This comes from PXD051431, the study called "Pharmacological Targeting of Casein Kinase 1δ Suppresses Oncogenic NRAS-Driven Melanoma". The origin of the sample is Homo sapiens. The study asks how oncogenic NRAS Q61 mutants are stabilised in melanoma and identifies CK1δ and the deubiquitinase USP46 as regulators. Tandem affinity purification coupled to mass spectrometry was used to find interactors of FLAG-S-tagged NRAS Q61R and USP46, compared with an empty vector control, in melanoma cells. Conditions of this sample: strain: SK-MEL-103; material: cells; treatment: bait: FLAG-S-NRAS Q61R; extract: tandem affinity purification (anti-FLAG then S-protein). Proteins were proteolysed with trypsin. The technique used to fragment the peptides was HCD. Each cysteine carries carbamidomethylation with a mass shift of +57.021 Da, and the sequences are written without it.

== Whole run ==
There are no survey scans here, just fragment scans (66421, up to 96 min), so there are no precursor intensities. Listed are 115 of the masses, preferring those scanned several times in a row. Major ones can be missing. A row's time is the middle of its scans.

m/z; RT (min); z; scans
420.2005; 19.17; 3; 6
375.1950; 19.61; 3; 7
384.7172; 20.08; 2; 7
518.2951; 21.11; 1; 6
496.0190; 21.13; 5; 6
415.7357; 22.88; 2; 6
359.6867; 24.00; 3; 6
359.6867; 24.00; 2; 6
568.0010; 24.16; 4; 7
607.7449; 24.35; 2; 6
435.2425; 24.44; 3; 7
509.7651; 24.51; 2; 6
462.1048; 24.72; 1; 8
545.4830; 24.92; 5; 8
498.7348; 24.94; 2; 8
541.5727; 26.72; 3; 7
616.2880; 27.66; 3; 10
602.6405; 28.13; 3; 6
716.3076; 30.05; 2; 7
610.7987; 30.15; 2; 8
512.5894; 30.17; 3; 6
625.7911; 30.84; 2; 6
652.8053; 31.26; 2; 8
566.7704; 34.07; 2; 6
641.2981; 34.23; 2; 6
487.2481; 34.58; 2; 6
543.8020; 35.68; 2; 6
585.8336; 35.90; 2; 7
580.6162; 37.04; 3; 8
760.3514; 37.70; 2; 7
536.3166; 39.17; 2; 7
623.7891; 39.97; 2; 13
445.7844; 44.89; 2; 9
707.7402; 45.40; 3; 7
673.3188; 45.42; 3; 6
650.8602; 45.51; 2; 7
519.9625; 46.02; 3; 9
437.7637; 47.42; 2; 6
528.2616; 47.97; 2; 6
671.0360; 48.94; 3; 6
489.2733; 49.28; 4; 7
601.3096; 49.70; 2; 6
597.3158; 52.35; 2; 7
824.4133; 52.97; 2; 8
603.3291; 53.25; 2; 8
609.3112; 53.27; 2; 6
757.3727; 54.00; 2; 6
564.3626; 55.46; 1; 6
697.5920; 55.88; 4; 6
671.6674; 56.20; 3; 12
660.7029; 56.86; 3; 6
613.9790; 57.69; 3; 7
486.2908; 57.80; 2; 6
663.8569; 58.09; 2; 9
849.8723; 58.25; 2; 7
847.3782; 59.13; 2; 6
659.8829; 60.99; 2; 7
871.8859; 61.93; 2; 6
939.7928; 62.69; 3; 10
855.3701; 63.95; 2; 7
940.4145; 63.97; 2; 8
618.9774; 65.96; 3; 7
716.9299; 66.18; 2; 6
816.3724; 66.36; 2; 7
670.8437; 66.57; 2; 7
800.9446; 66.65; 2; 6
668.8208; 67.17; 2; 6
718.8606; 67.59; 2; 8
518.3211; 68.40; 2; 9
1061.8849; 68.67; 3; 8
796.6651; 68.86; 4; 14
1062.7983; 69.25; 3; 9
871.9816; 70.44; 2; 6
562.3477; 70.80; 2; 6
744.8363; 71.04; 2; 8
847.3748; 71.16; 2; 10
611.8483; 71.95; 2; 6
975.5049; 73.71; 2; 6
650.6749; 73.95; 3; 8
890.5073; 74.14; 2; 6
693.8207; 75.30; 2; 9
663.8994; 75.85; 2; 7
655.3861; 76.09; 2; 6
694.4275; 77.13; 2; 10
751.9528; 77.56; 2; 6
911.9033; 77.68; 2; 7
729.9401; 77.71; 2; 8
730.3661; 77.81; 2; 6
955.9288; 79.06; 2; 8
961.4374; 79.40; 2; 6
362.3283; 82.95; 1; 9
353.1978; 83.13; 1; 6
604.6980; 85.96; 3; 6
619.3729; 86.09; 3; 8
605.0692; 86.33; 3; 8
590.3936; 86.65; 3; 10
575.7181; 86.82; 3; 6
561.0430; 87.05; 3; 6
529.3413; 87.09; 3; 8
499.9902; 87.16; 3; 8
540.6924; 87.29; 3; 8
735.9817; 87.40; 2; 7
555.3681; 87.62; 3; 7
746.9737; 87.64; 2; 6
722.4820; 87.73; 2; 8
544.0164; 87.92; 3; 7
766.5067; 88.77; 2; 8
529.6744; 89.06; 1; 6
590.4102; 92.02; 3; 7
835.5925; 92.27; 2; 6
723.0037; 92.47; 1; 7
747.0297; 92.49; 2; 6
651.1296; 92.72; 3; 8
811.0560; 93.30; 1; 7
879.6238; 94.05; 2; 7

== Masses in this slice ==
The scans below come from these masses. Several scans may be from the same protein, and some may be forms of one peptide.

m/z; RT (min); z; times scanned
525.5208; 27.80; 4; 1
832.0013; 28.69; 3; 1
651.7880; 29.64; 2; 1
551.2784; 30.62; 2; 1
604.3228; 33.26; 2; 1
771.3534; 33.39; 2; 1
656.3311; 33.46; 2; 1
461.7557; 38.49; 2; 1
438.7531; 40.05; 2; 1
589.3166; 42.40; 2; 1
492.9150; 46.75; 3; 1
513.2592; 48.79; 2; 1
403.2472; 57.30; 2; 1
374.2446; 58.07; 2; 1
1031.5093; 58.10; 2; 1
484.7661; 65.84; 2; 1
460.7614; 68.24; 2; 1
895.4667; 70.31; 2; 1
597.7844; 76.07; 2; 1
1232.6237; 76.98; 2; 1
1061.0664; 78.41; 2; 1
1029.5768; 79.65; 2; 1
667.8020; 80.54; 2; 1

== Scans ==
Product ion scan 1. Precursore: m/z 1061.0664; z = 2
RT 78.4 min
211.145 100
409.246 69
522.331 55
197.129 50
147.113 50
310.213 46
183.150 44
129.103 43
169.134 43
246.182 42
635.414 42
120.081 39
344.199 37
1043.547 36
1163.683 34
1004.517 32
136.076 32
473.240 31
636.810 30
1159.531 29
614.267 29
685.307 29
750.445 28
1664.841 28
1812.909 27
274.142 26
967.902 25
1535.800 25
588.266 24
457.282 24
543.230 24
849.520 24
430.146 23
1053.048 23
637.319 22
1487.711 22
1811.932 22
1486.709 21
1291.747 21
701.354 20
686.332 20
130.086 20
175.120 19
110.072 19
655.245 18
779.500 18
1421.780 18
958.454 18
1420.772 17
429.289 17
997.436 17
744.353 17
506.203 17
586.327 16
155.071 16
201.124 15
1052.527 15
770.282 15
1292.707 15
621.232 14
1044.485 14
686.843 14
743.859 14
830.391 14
Putative peptide: IPVFEDEQSNIVDILYVK
Reliability: 99%
Protein: Metal transporter CNNM4 (CNNM4, Q6P4Q7)
Fragment assignments: y1+ at 147.11, y2+ at 246.18, y3+ at 409.25, y4+ at 522.33, y5+ at 635.41, y6+ at 750.45, y12+ at 1420.77, y13+ at 1535.80, y14+ at 1664.84, y17++ at 1004.52, b2+ at 211.15, b3+ at 310.21, b4+ at 457.28, b5+ at 586.33, b6+ at 701.35, b7+ at 830.39, b8+ at 958.45, b10+ at 1159.53, b13+ at 1486.71, y1-H2O+ at 129.10, y1-NH3+ at 130.09, a2+ at 183.15, a4+ at 429.29, int PV-CO at 169.13, int PV at 197.13, int PVF at 344.20, int PVFE at 473.24, int PVFED at 588.27, immonium F at 120.08, immonium Y at 136.08, y12+ isotope at 1421.78, b13+ isotope at 1487.71

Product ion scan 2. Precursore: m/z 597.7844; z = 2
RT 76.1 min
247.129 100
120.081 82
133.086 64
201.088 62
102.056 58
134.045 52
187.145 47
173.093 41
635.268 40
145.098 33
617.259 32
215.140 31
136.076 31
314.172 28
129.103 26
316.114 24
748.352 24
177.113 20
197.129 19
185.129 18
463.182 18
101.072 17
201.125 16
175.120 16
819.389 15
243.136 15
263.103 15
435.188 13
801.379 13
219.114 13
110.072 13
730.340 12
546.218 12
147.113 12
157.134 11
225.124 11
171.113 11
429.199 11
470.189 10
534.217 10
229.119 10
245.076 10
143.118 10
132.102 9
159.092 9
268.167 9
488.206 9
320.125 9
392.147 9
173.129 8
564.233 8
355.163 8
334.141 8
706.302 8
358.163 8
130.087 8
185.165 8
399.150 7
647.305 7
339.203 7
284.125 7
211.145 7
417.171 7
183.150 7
Putative peptide: TAFDEAIAELD
Reliability: 99%
Protein: 14-3-3 protein zeta/delta (YWHAZ, P63104) (or a close relative)
Fragment assignments: y1+ at 134.05, y2+ at 247.13, b2+ at 173.09, b4+ at 435.19, b5+ at 564.23, b6+ at 635.27, b7+ at 748.35, b8+ at 819.39, y2-H2O+ at 229.12, y3-H2O+ at 358.16, y4-H2O+ at 429.20, b5-H2O+ at 546.22, b6-H2O+ at 617.26, b7-H2O+ at 730.34, b8-H2O+ at 801.38, a2+ at 145.10, int EAI at 314.17, int DEA at 316.11, int AFD at 334.14, int FDE at 392.15, int AFDE at 463.18, immonium E at 102.06, immonium F at 120.08

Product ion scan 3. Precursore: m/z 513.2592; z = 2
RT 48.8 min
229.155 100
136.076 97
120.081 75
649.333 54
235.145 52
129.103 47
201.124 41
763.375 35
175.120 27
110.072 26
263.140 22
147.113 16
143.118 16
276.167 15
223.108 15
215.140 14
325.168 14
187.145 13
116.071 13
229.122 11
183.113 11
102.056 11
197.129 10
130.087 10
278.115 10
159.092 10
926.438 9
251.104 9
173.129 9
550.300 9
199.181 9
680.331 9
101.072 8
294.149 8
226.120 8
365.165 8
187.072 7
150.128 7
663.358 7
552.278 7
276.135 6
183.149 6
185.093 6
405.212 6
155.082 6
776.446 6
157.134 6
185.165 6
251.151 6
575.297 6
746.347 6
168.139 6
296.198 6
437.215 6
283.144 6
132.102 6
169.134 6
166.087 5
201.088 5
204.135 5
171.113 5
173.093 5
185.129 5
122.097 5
Putative peptide: VYNPFETR
Reliability: 99%
Protein: Secretory carrier-associated membrane protein 3 (SCAMP3, O14828)
Fragment assignments: y1+ at 175.12, y2+ at 276.17, y3+ at 405.21, y4+ at 552.28, y5+ at 649.33, y5++ at 325.17, y6+ at 763.38, y7+ at 926.44, b2+ at 263.14, y6-NH3+ at 746.35, a2+ at 235.15, int YN at 278.12, immonium E at 102.06, immonium F at 120.08, immonium Y at 136.08

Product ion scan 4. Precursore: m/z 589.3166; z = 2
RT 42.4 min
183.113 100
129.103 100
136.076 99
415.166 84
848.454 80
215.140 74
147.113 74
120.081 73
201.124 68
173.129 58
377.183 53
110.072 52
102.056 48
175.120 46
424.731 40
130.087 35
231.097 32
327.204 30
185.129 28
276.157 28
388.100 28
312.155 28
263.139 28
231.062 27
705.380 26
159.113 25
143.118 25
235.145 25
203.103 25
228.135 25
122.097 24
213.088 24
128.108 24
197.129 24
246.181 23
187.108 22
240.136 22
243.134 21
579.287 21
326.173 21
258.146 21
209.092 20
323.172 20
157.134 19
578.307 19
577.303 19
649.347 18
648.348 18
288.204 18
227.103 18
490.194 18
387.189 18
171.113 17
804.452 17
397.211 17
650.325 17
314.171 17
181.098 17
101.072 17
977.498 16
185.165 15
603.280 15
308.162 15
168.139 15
Putative peptide: VTEPYNDLVK
Reliability: 60%
Other contenders: something else (confidence 40%)
Protein: Metal transporter CNNM4 (CNNM4, Q6P4Q7), if the peptide is right
Fragment assignments: y1+ at 147.11, y2+ at 246.18, y7+ at 848.45, y7++ at 424.73, y8+ at 977.50, b2+ at 201.12, y1-H2O+ at 129.10, y1-NH3+ at 130.09, b2-H2O+ at 183.11, b3-H2O+ at 312.16, a2+ at 173.13, int PYND at 490.19, int PYNDL at 603.28, immonium E at 102.06, immonium Y at 136.08

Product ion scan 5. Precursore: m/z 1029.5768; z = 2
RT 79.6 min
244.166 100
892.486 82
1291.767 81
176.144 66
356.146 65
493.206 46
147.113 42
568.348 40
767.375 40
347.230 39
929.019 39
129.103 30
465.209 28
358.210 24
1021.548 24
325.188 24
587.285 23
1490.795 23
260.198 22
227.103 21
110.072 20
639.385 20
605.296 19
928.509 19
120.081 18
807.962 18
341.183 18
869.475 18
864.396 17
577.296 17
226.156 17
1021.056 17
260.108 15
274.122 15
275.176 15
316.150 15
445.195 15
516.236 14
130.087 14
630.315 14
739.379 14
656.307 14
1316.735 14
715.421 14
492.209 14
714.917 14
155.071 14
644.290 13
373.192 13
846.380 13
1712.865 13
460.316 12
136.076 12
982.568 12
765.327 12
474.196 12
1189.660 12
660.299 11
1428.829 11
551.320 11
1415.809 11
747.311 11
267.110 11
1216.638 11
Putative peptide: unassigned

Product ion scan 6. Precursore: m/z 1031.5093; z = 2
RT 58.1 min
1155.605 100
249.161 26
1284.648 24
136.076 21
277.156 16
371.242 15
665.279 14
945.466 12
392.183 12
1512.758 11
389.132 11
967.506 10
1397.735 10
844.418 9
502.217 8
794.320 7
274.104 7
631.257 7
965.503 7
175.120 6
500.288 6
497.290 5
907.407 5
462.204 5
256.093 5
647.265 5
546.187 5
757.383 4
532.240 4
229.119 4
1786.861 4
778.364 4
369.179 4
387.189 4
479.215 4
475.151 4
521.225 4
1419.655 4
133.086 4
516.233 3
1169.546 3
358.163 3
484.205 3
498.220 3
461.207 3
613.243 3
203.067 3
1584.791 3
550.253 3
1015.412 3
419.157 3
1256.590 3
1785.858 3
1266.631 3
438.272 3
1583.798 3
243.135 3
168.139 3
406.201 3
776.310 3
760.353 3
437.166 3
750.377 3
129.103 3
Putative peptide: YIDSADLEPITSQEEPVR
Reliability: 99%
Protein: CTP synthase 1 (CTPS1, P17812)
Fragment assignments: y1+ at 175.12, y3+ at 371.24, y4+ at 500.29, y6+ at 757.38, y7+ at 844.42, y8+ at 945.47, y10+ at 1155.61, y11+ at 1284.65, y12+ at 1397.74, y13+ at 1512.76, y14+ at 1583.80, y16+ at 1785.86, b2+ at 277.16, b3+ at 392.18, b4+ at 479.22, b5+ at 550.25, b6+ at 665.28, b7+ at 778.36, b8+ at 907.41, y11-H2O+ at 1266.63, b4-H2O+ at 461.21, b5-H2O+ at 532.24, b6-H2O+ at 647.27, b7-H2O+ at 760.35, a2+ at 249.16, int DS at 203.07, int ID at 229.12, int LE at 243.14, int DSA-H2O at 256.09, int DSA at 274.10, int DLE at 358.16, int IDSA at 387.19, int DSAD at 389.13, int QEEP at 484.21, immonium Y at 136.08, y14+ isotope at 1584.79, y16+ isotope at 1786.86

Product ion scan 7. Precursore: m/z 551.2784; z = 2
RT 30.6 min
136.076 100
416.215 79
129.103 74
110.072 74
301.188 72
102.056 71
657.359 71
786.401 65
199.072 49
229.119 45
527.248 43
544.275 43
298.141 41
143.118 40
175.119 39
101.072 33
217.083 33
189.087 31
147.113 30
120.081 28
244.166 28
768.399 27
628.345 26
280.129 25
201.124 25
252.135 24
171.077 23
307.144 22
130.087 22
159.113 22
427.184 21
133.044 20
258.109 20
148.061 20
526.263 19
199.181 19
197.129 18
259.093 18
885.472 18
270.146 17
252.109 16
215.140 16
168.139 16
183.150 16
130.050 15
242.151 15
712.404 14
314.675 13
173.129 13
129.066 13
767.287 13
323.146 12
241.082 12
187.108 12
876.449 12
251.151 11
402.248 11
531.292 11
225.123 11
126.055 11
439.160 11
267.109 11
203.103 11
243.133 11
Putative peptide: ESVELQN(deam)GPK
Reliability: 99%
Protein: Choline/ethanolamine transporter FLVCR1 (FLVCR1, Q9Y5Y0)
Fragment assignments: y1+ at 147.11, y2+ at 244.17, y3+ at 301.19, y4+ at 416.22, y5+ at 544.28, y6+ at 657.36, y7+ at 786.40, y8+ at 885.47, b2+ at 217.08, y1-H2O+ at 129.10, y1-NH3+ at 130.09, y5-NH3+ at 527.25, b2-H2O+ at 199.07, b3-H2O+ at 298.14, b4-H2O+ at 427.18, a1+ at 102.06, a2+ at 189.09, int SV-CO at 159.11, int SV at 187.11, int VE-CO at 201.12, int EL-CO at 215.14, int EL-H2O at 225.12, int VE at 229.12, int LQ at 242.15, int EL at 243.13, immonium Q at 101.07

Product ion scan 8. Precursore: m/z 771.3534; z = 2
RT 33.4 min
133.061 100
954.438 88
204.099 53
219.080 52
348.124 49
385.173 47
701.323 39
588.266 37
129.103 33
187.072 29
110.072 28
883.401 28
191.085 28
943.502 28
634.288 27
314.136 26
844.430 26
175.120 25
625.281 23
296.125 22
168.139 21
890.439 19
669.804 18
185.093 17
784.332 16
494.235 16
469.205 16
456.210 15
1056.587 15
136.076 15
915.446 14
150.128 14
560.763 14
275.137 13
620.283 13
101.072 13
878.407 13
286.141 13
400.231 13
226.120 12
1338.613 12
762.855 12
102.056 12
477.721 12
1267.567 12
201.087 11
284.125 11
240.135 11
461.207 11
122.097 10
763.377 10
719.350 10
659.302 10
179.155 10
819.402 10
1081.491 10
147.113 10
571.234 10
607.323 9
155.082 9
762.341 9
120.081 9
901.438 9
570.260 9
Putative peptide: M(ox)AEIGEHVAPSEAAN
Reliability: 99%
Protein: Multifunctional protein CAD (CAD, P27708)
Fragment assignments: y1+ at 133.06, y2+ at 204.10, y3+ at 275.14, y6+ at 588.27, y7+ at 659.30, y11+ at 1081.49, b2+ at 219.08, b3+ at 348.12, b4+ at 461.21, b7+ at 784.33, b8+ at 883.40, b9+ at 954.44, b9++ at 477.72, b12+ at 1267.57, b12++ at 634.29, b13+ at 1338.61, b13++ at 669.80, y2-NH3+ at 187.07, y6-NH3+ at 571.23, y9-NH3+ at 878.41, b2-CH4SO+ at 155.08, b3-CH4SO+ at 284.13, b8-CH4SO+ at 819.40, b9-CH4SO+ at 890.44, b11-H2O++ at 560.76, b12-H2O++ at 625.28, a2+ at 191.09, p-H2O++ at 762.34, int PS at 185.09, int AE at 201.09, int PSE-H2O at 296.13, int PSE at 314.14, int APSE at 385.17, int PSEAA at 456.21, immonium E at 102.06, immonium H at 110.07

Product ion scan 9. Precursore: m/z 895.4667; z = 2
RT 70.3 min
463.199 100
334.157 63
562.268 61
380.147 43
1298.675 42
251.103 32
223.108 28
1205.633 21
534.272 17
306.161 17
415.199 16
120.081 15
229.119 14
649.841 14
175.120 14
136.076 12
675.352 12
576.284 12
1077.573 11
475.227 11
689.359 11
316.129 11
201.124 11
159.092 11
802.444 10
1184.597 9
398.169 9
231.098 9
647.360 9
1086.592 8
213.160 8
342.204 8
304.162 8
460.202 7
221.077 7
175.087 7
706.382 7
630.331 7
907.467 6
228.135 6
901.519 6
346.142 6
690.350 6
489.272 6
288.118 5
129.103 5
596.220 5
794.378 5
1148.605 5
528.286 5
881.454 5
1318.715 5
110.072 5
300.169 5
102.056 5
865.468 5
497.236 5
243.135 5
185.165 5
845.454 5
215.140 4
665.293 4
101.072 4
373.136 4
Putative peptide: VEGDALGAGLLQNYVDR
Reliability: 90%
Protein: Neutral amino acid transporter B(0) (SLC1A5, Q15758)
Fragment assignments: y1+ at 175.12, y6+ at 794.38, y7+ at 907.47, y9+ at 1077.57, y10+ at 1148.61, y11+ at 1205.63, y12+ at 1318.72, b2+ at 229.12, y4-H2O+ at 534.27, a2+ at 201.12, immonium Q at 101.07, immonium E at 102.06, immonium Y at 136.08

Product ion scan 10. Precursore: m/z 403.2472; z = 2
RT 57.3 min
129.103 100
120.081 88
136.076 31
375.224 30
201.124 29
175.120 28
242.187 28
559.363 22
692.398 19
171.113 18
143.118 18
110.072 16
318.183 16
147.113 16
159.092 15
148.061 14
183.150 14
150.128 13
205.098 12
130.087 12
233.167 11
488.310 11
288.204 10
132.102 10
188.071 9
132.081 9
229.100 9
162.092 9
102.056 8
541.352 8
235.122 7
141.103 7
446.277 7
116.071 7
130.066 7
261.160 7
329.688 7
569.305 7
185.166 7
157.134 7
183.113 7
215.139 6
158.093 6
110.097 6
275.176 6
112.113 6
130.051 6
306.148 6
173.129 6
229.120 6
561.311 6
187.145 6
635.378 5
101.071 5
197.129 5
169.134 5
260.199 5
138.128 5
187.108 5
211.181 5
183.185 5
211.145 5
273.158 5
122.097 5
Putative peptide: LGFIVEK
Reliability: 40%
Other contenders: IFGLDIK (confidence 25%); something else (confidence 35%)
More than one peptide fits the precursor and some of the fragments.
Fragment assignments for the first candidate: y1+ at 147.11, y3+ at 375.22, y4+ at 488.31, y5+ at 635.38, y6+ at 692.40, b2+ at 171.11, b3+ at 318.18, y1-H2O+ at 129.10, y1-NH3+ at 130.09, a2+ at 143.12, immonium E at 102.06, immonium F at 120.08

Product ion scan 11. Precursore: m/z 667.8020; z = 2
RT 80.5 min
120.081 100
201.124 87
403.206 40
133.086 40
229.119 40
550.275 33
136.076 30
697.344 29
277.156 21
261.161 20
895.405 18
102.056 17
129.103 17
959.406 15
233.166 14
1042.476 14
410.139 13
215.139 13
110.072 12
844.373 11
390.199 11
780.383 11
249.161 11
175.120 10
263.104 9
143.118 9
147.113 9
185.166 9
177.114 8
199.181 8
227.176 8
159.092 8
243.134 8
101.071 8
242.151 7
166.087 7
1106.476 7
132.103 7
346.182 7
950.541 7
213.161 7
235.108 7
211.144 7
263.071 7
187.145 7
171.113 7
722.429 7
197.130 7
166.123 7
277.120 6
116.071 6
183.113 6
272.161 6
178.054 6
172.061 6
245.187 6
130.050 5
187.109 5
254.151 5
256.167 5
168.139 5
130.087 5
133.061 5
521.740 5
Putative peptide: DIFDM(ox)FFGGGGR
Reliability: 99%
Protein: DnaJ homolog subfamily A member 1 (DNAJA1, P31689) (or a close relative)
Fragment assignments: y1+ at 175.12, y4+ at 346.18, y5+ at 403.21, y6+ at 550.28, y7+ at 697.34, y8+ at 844.37, y9+ at 959.41, y10+ at 1106.48, b2+ at 229.12, y8-CH4SO+ at 780.38, y9-CH4SO+ at 895.41, y10-CH4SO+ at 1042.48, a2+ at 201.12, int IF-CO at 233.17, int FD-CO at 235.11, int IF at 261.16, int DM(ox) at 263.07, int FD at 263.10, int FDM(ox) at 410.14, immonium F at 120.08

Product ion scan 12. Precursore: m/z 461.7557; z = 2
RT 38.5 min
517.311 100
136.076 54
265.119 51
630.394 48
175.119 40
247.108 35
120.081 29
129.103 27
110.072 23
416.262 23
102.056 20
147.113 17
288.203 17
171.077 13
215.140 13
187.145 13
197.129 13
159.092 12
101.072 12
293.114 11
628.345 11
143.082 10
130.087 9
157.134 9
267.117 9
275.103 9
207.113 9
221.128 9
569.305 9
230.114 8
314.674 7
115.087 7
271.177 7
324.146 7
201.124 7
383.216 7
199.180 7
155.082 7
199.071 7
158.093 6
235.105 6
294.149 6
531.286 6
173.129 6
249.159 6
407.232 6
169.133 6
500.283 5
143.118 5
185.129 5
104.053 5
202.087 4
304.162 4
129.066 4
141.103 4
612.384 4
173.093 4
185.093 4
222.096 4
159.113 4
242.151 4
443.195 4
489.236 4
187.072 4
Putative peptide: EYITQLR
Reliability: 99%
Protein: Complement C3 (C3, Q2UVX4, Bos taurus), a common contaminant
Fragment assignments: y1+ at 175.12, y2+ at 288.20, y3+ at 416.26, y4+ at 517.31, y5+ at 630.39, b2+ at 293.11, y1-NH3+ at 158.09, y2-NH3+ at 271.18, y4-NH3+ at 500.28, y5-H2O+ at 612.38, b2-H2O+ at 275.10, b4-H2O+ at 489.24, a1+ at 102.06, a2+ at 265.12, int IT-CO at 187.15, int IT-H2O at 197.13, int IT at 215.14, int TQ at 230.11, int QL at 242.15, immonium Q at 101.07, immonium Y at 136.08

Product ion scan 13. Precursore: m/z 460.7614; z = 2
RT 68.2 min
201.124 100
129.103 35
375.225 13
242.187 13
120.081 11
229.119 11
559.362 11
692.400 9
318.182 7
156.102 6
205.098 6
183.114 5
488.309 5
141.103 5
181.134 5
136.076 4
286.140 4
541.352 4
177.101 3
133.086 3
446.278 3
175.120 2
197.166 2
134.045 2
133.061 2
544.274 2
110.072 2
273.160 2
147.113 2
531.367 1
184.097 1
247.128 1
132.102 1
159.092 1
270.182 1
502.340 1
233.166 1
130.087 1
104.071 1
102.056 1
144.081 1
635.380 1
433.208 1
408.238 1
Putative peptide: DIGFIKLD
Reliability: 99%
Protein: Small ribosomal subunit protein uS14 (RPS29, P62273)
Fragment assignments: y1+ at 134.05, y2+ at 247.13, y3+ at 375.23, y4+ at 488.31, y5+ at 635.38, y6+ at 692.40, b2+ at 229.12, b3+ at 286.14, b4+ at 433.21, a2+ at 201.12, int GF-CO at 177.10, int GF at 205.10, int IK at 242.19, int IGF at 318.18, int GFIK at 446.28, int FIKL at 502.34, immonium F at 120.08

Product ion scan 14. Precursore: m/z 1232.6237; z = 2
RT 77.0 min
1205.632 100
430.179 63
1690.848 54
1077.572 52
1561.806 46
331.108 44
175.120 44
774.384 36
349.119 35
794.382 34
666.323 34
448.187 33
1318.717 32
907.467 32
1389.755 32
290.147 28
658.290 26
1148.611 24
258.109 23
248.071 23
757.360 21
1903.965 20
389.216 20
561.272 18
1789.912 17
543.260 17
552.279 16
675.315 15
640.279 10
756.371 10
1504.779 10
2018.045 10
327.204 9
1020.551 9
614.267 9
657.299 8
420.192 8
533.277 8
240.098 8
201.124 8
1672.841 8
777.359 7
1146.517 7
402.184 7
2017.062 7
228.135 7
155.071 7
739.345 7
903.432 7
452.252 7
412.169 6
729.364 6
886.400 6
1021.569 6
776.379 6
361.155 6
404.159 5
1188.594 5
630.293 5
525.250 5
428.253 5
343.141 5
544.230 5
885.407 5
Against scan 9, this peptide measures about 674.31 Da heavier. Recurring here: scan 9's y1+, y6+, y7+, y9+, y10+, y11+ and y12+. Shifted by that mass: scan 9's b2+ to 903.43 (b8+ here).
Putative peptide: SCTVLNVEGDALGAGLLQNYVDR
Reliability: 99%
Protein: Neutral amino acid transporter B(0) (SLC1A5, Q15758)
Fragment assignments: y1+ at 175.12, y2+ at 290.15, y3+ at 389.22, y4+ at 552.28, y5+ at 666.32, y6+ at 794.38, y7+ at 907.47, y8+ at 1020.55, y9+ at 1077.57, y10+ at 1148.61, y11+ at 1205.63, y12+ at 1318.72, y13+ at 1389.76, y14+ at 1504.78, y15+ at 1561.81, y16+ at 1690.85, y17+ at 1789.91, y18+ at 1903.97, b2+ at 248.07, b3+ at 349.12, b4+ at 448.19, b5+ at 561.27, b6+ at 675.32, b7+ at 774.38, b8+ at 903.43, b11+ at 1146.52, y6-NH3+ at 777.36, y11-NH3+ at 1188.59, y16-H2O+ at 1672.84, b3-H2O+ at 331.11, b4-H2O+ at 430.18, b5-H2O+ at 543.26, b6-H2O+ at 657.30, b6-NH3+ at 658.29, b7-H2O+ at 756.37, b7-NH3+ at 757.36, b8-NH3+ at 886.40, a4+ at 420.19, a5+ at 533.28, int TV at 201.12, int LN at 228.14, int VLN at 327.20, int CTV at 361.16, int TVLN at 428.25

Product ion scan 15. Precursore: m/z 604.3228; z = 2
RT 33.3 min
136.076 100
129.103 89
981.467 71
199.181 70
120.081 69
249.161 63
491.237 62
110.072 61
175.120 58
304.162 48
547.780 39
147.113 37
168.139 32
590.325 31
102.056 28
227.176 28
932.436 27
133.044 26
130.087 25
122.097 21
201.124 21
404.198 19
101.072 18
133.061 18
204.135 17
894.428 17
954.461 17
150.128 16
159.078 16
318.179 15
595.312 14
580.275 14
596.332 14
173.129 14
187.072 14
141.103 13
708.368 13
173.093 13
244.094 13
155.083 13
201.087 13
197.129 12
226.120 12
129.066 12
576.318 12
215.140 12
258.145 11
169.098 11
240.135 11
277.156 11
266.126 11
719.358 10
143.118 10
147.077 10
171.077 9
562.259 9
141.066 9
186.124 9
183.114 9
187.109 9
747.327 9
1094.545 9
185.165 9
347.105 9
Putative peptide: ILSGEKEFER
Reliability: 99%
Protein: Butyrophilin subfamily 2 member A1 (BTN2A1, Q7KYR7)
Fragment assignments: y1+ at 175.12, y2+ at 304.16, y4+ at 580.28, y5+ at 708.37, y7+ at 894.43, y8+ at 981.47, y8++ at 491.24, y9+ at 1094.55, y9++ at 547.78, b2+ at 227.18, y4-H2O+ at 562.26, a2+ at 199.18, p-H2O++ at 595.31, int LSG-H2O at 240.14, int LSG at 258.15, immonium E at 102.06, immonium F at 120.08

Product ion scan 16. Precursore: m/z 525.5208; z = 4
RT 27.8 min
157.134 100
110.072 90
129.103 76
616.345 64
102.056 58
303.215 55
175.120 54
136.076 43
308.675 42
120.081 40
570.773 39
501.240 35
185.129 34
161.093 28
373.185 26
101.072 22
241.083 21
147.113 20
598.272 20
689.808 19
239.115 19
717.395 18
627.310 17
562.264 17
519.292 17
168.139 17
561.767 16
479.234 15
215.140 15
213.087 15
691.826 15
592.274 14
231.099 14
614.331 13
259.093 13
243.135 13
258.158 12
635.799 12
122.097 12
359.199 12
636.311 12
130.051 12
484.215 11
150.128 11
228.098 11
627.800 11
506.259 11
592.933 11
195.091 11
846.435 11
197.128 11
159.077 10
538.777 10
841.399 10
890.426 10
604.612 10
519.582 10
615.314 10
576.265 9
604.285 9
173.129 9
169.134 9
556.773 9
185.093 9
Putative peptide: HTVKPVSDM(ox)ELETPTDKR
Reliability: 99%
Protein: Multifunctional protein CAD (CAD, P27708)
Fragment assignments: y1+ at 175.12, y2+ at 303.22, y4+ at 519.29, y5+ at 616.35, y5++ at 308.68, y6+ at 717.40, y6++ at 359.20, y7+ at 846.44, b2+ at 239.12, b9++ at 506.26, b10++ at 570.77, b11++ at 627.31, b12++ at 691.83, b15++ at 841.40, b10-H2O++ at 561.77, b10-NH3++ at 562.26, immonium E at 102.06, immonium H at 110.07

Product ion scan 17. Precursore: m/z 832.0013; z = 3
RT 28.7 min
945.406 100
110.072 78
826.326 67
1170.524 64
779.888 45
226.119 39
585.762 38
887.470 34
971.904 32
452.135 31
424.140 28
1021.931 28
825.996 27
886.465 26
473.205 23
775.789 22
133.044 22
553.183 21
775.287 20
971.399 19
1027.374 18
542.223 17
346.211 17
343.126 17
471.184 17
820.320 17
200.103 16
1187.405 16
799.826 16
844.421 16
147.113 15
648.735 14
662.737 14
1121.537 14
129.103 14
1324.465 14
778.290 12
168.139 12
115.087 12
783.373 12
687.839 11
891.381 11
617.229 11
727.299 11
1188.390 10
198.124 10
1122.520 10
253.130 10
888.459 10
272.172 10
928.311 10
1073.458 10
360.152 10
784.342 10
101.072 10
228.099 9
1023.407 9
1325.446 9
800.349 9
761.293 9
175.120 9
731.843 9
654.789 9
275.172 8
Putative peptide: CGN(-nh3)HTCSQVCHPQPCQQCPR
Reliability: 70%
Other contenders: something else (confidence 30%)
Protein: Transcriptional repressor NF-X1 (NFX1, Q12986), if the peptide is right
Fragment assignments: y1+ at 175.12, y2+ at 272.17, y7+ at 945.41, y7++ at 473.21, y8+ at 1073.46, y9+ at 1170.52, y9++ at 585.76, y14++ at 891.38, y15++ at 971.40, y16++ at 1021.93, b4+ at 452.14, b5+ at 553.18, b8+ at 928.31, b9+ at 1027.37, b10+ at 1187.41, b11+ at 1324.47, b11++ at 662.74, b13++ at 775.29, a1+ at 133.04, a4+ at 424.14, p-H2O+++ at 826.00, p-NH3+++ at 826.33, int PQ-CO at 198.12, int PQ at 226.12, immonium Q at 101.07, immonium H at 110.07, b13++ isotope at 775.79, y15++ isotope at 971.90

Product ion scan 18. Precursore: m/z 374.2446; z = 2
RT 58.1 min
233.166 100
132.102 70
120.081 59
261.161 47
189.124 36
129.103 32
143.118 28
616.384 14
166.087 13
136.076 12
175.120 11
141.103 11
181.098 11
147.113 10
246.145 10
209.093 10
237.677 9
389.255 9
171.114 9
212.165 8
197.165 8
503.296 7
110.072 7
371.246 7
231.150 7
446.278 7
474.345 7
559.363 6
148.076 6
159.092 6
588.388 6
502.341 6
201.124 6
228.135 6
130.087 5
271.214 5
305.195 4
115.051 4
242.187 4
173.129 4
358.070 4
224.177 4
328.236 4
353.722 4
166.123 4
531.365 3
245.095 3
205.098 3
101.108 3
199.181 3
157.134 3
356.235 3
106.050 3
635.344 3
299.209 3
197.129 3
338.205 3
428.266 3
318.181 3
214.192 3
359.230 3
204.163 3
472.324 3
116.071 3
Putative peptide: KLFIGGL
Reliability: 95%
Protein: Heterogeneous nuclear ribonucleoproteins A2/B1 (HNRNPA2B1, P22626) (or a close relative)
Fragment assignments: y1+ at 132.10, y2+ at 189.12, y3+ at 246.15, y4+ at 359.23, b2+ at 242.19, b3+ at 389.26, b4+ at 502.34, b5+ at 559.36, b6+ at 616.38, y2-H2O+ at 171.11, y3-H2O+ at 228.14, b2-H2O+ at 224.18, b3-H2O+ at 371.25, a1+ at 101.11, a2+ at 214.19, a4+ at 474.35, a5+ at 531.37, a6+ at 588.39, int FIG at 318.18, immonium F at 120.08

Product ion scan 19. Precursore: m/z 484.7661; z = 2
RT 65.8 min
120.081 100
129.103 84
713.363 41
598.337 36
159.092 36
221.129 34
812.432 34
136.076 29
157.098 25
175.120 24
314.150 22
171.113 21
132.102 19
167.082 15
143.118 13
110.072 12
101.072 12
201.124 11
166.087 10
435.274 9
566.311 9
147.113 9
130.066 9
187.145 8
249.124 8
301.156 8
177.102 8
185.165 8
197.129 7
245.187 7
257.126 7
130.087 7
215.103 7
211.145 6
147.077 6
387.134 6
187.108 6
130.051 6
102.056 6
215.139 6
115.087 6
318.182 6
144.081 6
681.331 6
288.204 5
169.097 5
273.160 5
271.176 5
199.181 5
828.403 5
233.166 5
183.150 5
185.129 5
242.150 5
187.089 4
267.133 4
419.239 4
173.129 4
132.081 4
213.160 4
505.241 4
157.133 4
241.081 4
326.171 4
Putative peptide: GVVDYFLR
Reliability: 99%
Protein: CTP synthase 1 (CTPS1, P17812)
Fragment assignments: y1+ at 175.12, y2+ at 288.20, y3+ at 435.27, y4+ at 598.34, y5+ at 713.36, y6+ at 812.43, b2+ at 157.10, b6+ at 681.33, y2-NH3+ at 271.18, a2+ at 129.10, int VD-CO at 187.11, int VD at 215.10, immonium F at 120.08, immonium Y at 136.08

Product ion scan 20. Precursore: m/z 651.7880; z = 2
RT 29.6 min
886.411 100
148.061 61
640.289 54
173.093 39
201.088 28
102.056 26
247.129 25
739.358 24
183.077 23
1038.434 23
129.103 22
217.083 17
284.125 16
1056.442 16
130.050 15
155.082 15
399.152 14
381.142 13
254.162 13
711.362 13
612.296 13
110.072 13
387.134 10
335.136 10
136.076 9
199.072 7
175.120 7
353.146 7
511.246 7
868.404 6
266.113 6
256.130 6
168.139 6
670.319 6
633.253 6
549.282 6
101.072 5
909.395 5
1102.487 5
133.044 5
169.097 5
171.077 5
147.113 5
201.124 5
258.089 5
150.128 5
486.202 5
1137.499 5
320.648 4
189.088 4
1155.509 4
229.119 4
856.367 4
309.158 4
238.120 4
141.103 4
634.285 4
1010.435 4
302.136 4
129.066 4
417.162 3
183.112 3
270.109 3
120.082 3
Putative peptide: EATDPRPCEVE
Reliability: 99%
Protein: F-actin-capping protein subunit alpha-2 (CAPZA2, P47755)
Fragment assignments: y1+ at 148.06, y2+ at 247.13, y5+ at 633.25, y7+ at 886.41, y9+ at 1102.49, b2+ at 201.09, b3+ at 302.14, b4+ at 417.16, b6+ at 670.32, b9+ at 1056.44, b10+ at 1155.51, y1-H2O+ at 130.05, y2-H2O+ at 229.12, y7-H2O+ at 868.40, b2-H2O+ at 183.08, b3-H2O+ at 284.13, b4-H2O+ at 399.15, b8-H2O+ at 909.40, b9-H2O+ at 1038.43, b10-H2O+ at 1137.50, a1+ at 102.06, a2+ at 173.09, int TD-CO at 189.09, int TD-H2O at 199.07, int TD at 217.08, int PR at 254.16, int PC at 258.09, int PCE at 387.13, int PCEV at 486.20, int PRPC at 511.25, int PRPCE at 640.29, int PRPCEV at 739.36, immonium C(cam) at 133.04

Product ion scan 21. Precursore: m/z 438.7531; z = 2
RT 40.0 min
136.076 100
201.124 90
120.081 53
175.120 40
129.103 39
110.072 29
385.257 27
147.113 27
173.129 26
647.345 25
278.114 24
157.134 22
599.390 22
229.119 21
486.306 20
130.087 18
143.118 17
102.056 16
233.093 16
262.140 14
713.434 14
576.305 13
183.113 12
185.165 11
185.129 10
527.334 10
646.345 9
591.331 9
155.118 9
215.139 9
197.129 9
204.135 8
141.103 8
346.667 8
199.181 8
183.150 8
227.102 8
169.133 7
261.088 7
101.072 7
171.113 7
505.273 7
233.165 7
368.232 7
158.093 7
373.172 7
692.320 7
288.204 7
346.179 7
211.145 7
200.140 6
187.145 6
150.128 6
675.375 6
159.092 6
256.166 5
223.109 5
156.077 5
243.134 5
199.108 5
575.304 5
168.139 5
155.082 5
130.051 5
Putative peptide: YNITPLR
Reliability: 99%
Protein: Cold shock domain-containing protein E1 (CSDE1, O75534)
Fragment assignments: y1+ at 175.12, y2+ at 288.20, y3+ at 385.26, y4+ at 486.31, y5+ at 599.39, y6+ at 713.43, b2+ at 278.11, y1-NH3+ at 158.09, y3-NH3+ at 368.23, b2-NH3+ at 261.09, immonium Y at 136.08

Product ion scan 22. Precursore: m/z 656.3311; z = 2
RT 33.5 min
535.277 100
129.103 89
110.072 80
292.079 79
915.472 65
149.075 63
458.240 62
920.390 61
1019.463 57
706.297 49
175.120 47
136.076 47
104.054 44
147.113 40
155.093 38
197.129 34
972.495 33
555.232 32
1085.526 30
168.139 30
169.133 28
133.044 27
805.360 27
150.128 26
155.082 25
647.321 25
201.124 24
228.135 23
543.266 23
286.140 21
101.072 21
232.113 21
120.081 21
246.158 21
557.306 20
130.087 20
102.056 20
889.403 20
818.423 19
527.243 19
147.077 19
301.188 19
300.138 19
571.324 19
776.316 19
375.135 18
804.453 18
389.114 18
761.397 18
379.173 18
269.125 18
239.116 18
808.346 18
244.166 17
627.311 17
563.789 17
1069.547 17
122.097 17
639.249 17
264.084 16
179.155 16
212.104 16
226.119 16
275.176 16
Putative peptide: GAGGPGPGGFGAQGPK
Reliability: 99%
Protein: Heat shock 70 kDa protein 1A (HSPA1A, P0DMV8)
Fragment assignments: y1+ at 147.11, y2+ at 244.17, y3+ at 301.19, y6+ at 557.31, y8+ at 761.40, y9+ at 818.42, y10+ at 915.47, y10++ at 458.24, y11+ at 972.50, y12+ at 1069.55, y12++ at 535.28, y13++ at 563.79, y1-H2O+ at 129.10, y1-NH3+ at 130.09, b6-H2O+ at 379.17, a2+ at 101.07, p-H2O++ at 647.32, int GGP at 212.10, int GGPG at 269.13, immonium F at 120.08

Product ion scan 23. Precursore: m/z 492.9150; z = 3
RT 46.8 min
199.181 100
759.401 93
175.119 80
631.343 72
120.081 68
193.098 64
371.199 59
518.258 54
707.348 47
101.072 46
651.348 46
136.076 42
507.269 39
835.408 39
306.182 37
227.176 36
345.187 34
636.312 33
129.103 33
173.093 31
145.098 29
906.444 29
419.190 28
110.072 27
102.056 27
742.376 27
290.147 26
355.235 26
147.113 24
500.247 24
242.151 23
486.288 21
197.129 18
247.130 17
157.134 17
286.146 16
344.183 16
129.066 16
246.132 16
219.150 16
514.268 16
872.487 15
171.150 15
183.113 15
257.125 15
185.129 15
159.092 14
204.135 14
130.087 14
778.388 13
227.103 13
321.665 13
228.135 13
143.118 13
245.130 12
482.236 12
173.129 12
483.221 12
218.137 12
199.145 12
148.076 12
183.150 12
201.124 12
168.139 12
Putative peptide: TAAANAAAGAAENAFR
Reliability: 99%
Protein: Secretory carrier-associated membrane protein 3 (SCAMP3, O14828)
Fragment assignments: y1+ at 175.12, y4+ at 507.27, y5+ at 636.31, y6+ at 707.35, y7+ at 778.39, y8+ at 835.41, y9+ at 906.44, b2+ at 173.09, b6+ at 500.25, b6-H2O+ at 482.24, b6-NH3+ at 483.22, a2+ at 145.10, int AAN at 257.13, immonium E at 102.06, immonium F at 120.08
Apparently also in the isolation window: LLQLVEDR (2+, m/z 493.29): b2+ at 227.18, y2+ at 290.15, b3+ at 355.24, y3+ at 419.19, y4+ at 518.26, y5+ at 631.34, y6+ at 759.40, y7+ at 872.49

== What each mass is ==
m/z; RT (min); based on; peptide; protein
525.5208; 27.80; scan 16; HTVKPVSDM(ox)ELETPTDKR; CAD
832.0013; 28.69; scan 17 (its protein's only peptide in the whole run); CGN(-nh3)HTCSQVCHPQPCQQCPR (uncertain); NFX1, if the peptide is right (rests on one peptide)
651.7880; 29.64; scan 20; EATDPRPCEVE; CAPZA2
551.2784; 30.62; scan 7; ESVELQN(deam)GPK; FLVCR1
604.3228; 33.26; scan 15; ILSGEKEFER; BTN2A1
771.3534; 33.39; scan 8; M(ox)AEIGEHVAPSEAAN; CAD
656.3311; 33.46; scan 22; GAGGPGPGGFGAQGPK; HSPA1A
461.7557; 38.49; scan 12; EYITQLR; C3 of Bos taurus, a contaminant
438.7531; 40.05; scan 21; YNITPLR; CSDE1
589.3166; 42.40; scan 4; VTEPYNDLVK (uncertain); CNNM4, if the peptide is right
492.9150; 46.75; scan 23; TAAANAAAGAAENAFR; SCAMP3
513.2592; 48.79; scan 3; VYNPFETR; SCAMP3
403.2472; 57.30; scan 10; LGFIVEK (only a guess); -
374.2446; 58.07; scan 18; KLFIGGL; HNRNPA2B1 (or a close relative)
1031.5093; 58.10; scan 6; YIDSADLEPITSQEEPVR; CTPS1
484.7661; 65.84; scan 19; GVVDYFLR; CTPS1
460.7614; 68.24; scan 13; DIGFIKLD; RPS29
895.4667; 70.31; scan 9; VEGDALGAGLLQNYVDR; SLC1A5
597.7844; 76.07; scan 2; TAFDEAIAELD; YWHAZ (or a close relative)
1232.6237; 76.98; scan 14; SCTVLNVEGDALGAGLLQNYVDR; SLC1A5
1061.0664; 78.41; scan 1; IPVFEDEQSNIVDILYVK; CNNM4
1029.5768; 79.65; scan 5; no label; -
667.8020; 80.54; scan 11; DIFDM(ox)FFGGGGR; DNAJA1 (or a close relative)

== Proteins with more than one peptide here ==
- Scans 3 and 23: 2 peptides of Secretory carrier-associated membrane protein 3 (SCAMP3, O14828). These scans cover residues 40-47 and 330-345 of its 347 residues.
- Scans 6 and 19: 2 peptides of CTP synthase 1 (CTPS1, P17812). These scans cover residues 261-268 and 336-353 of its 591 residues.
- Scans 8 and 16: 2 peptides of Multifunctional protein CAD (CAD, P27708). These scans cover residues 522-536 and 792-809 of its 2225 residues.
- Scans 9 and 14: 2 peptides of Neutral amino acid transporter B(0) (SLC1A5, Q15758). These scans cover residues 466-488 of its 541 residues.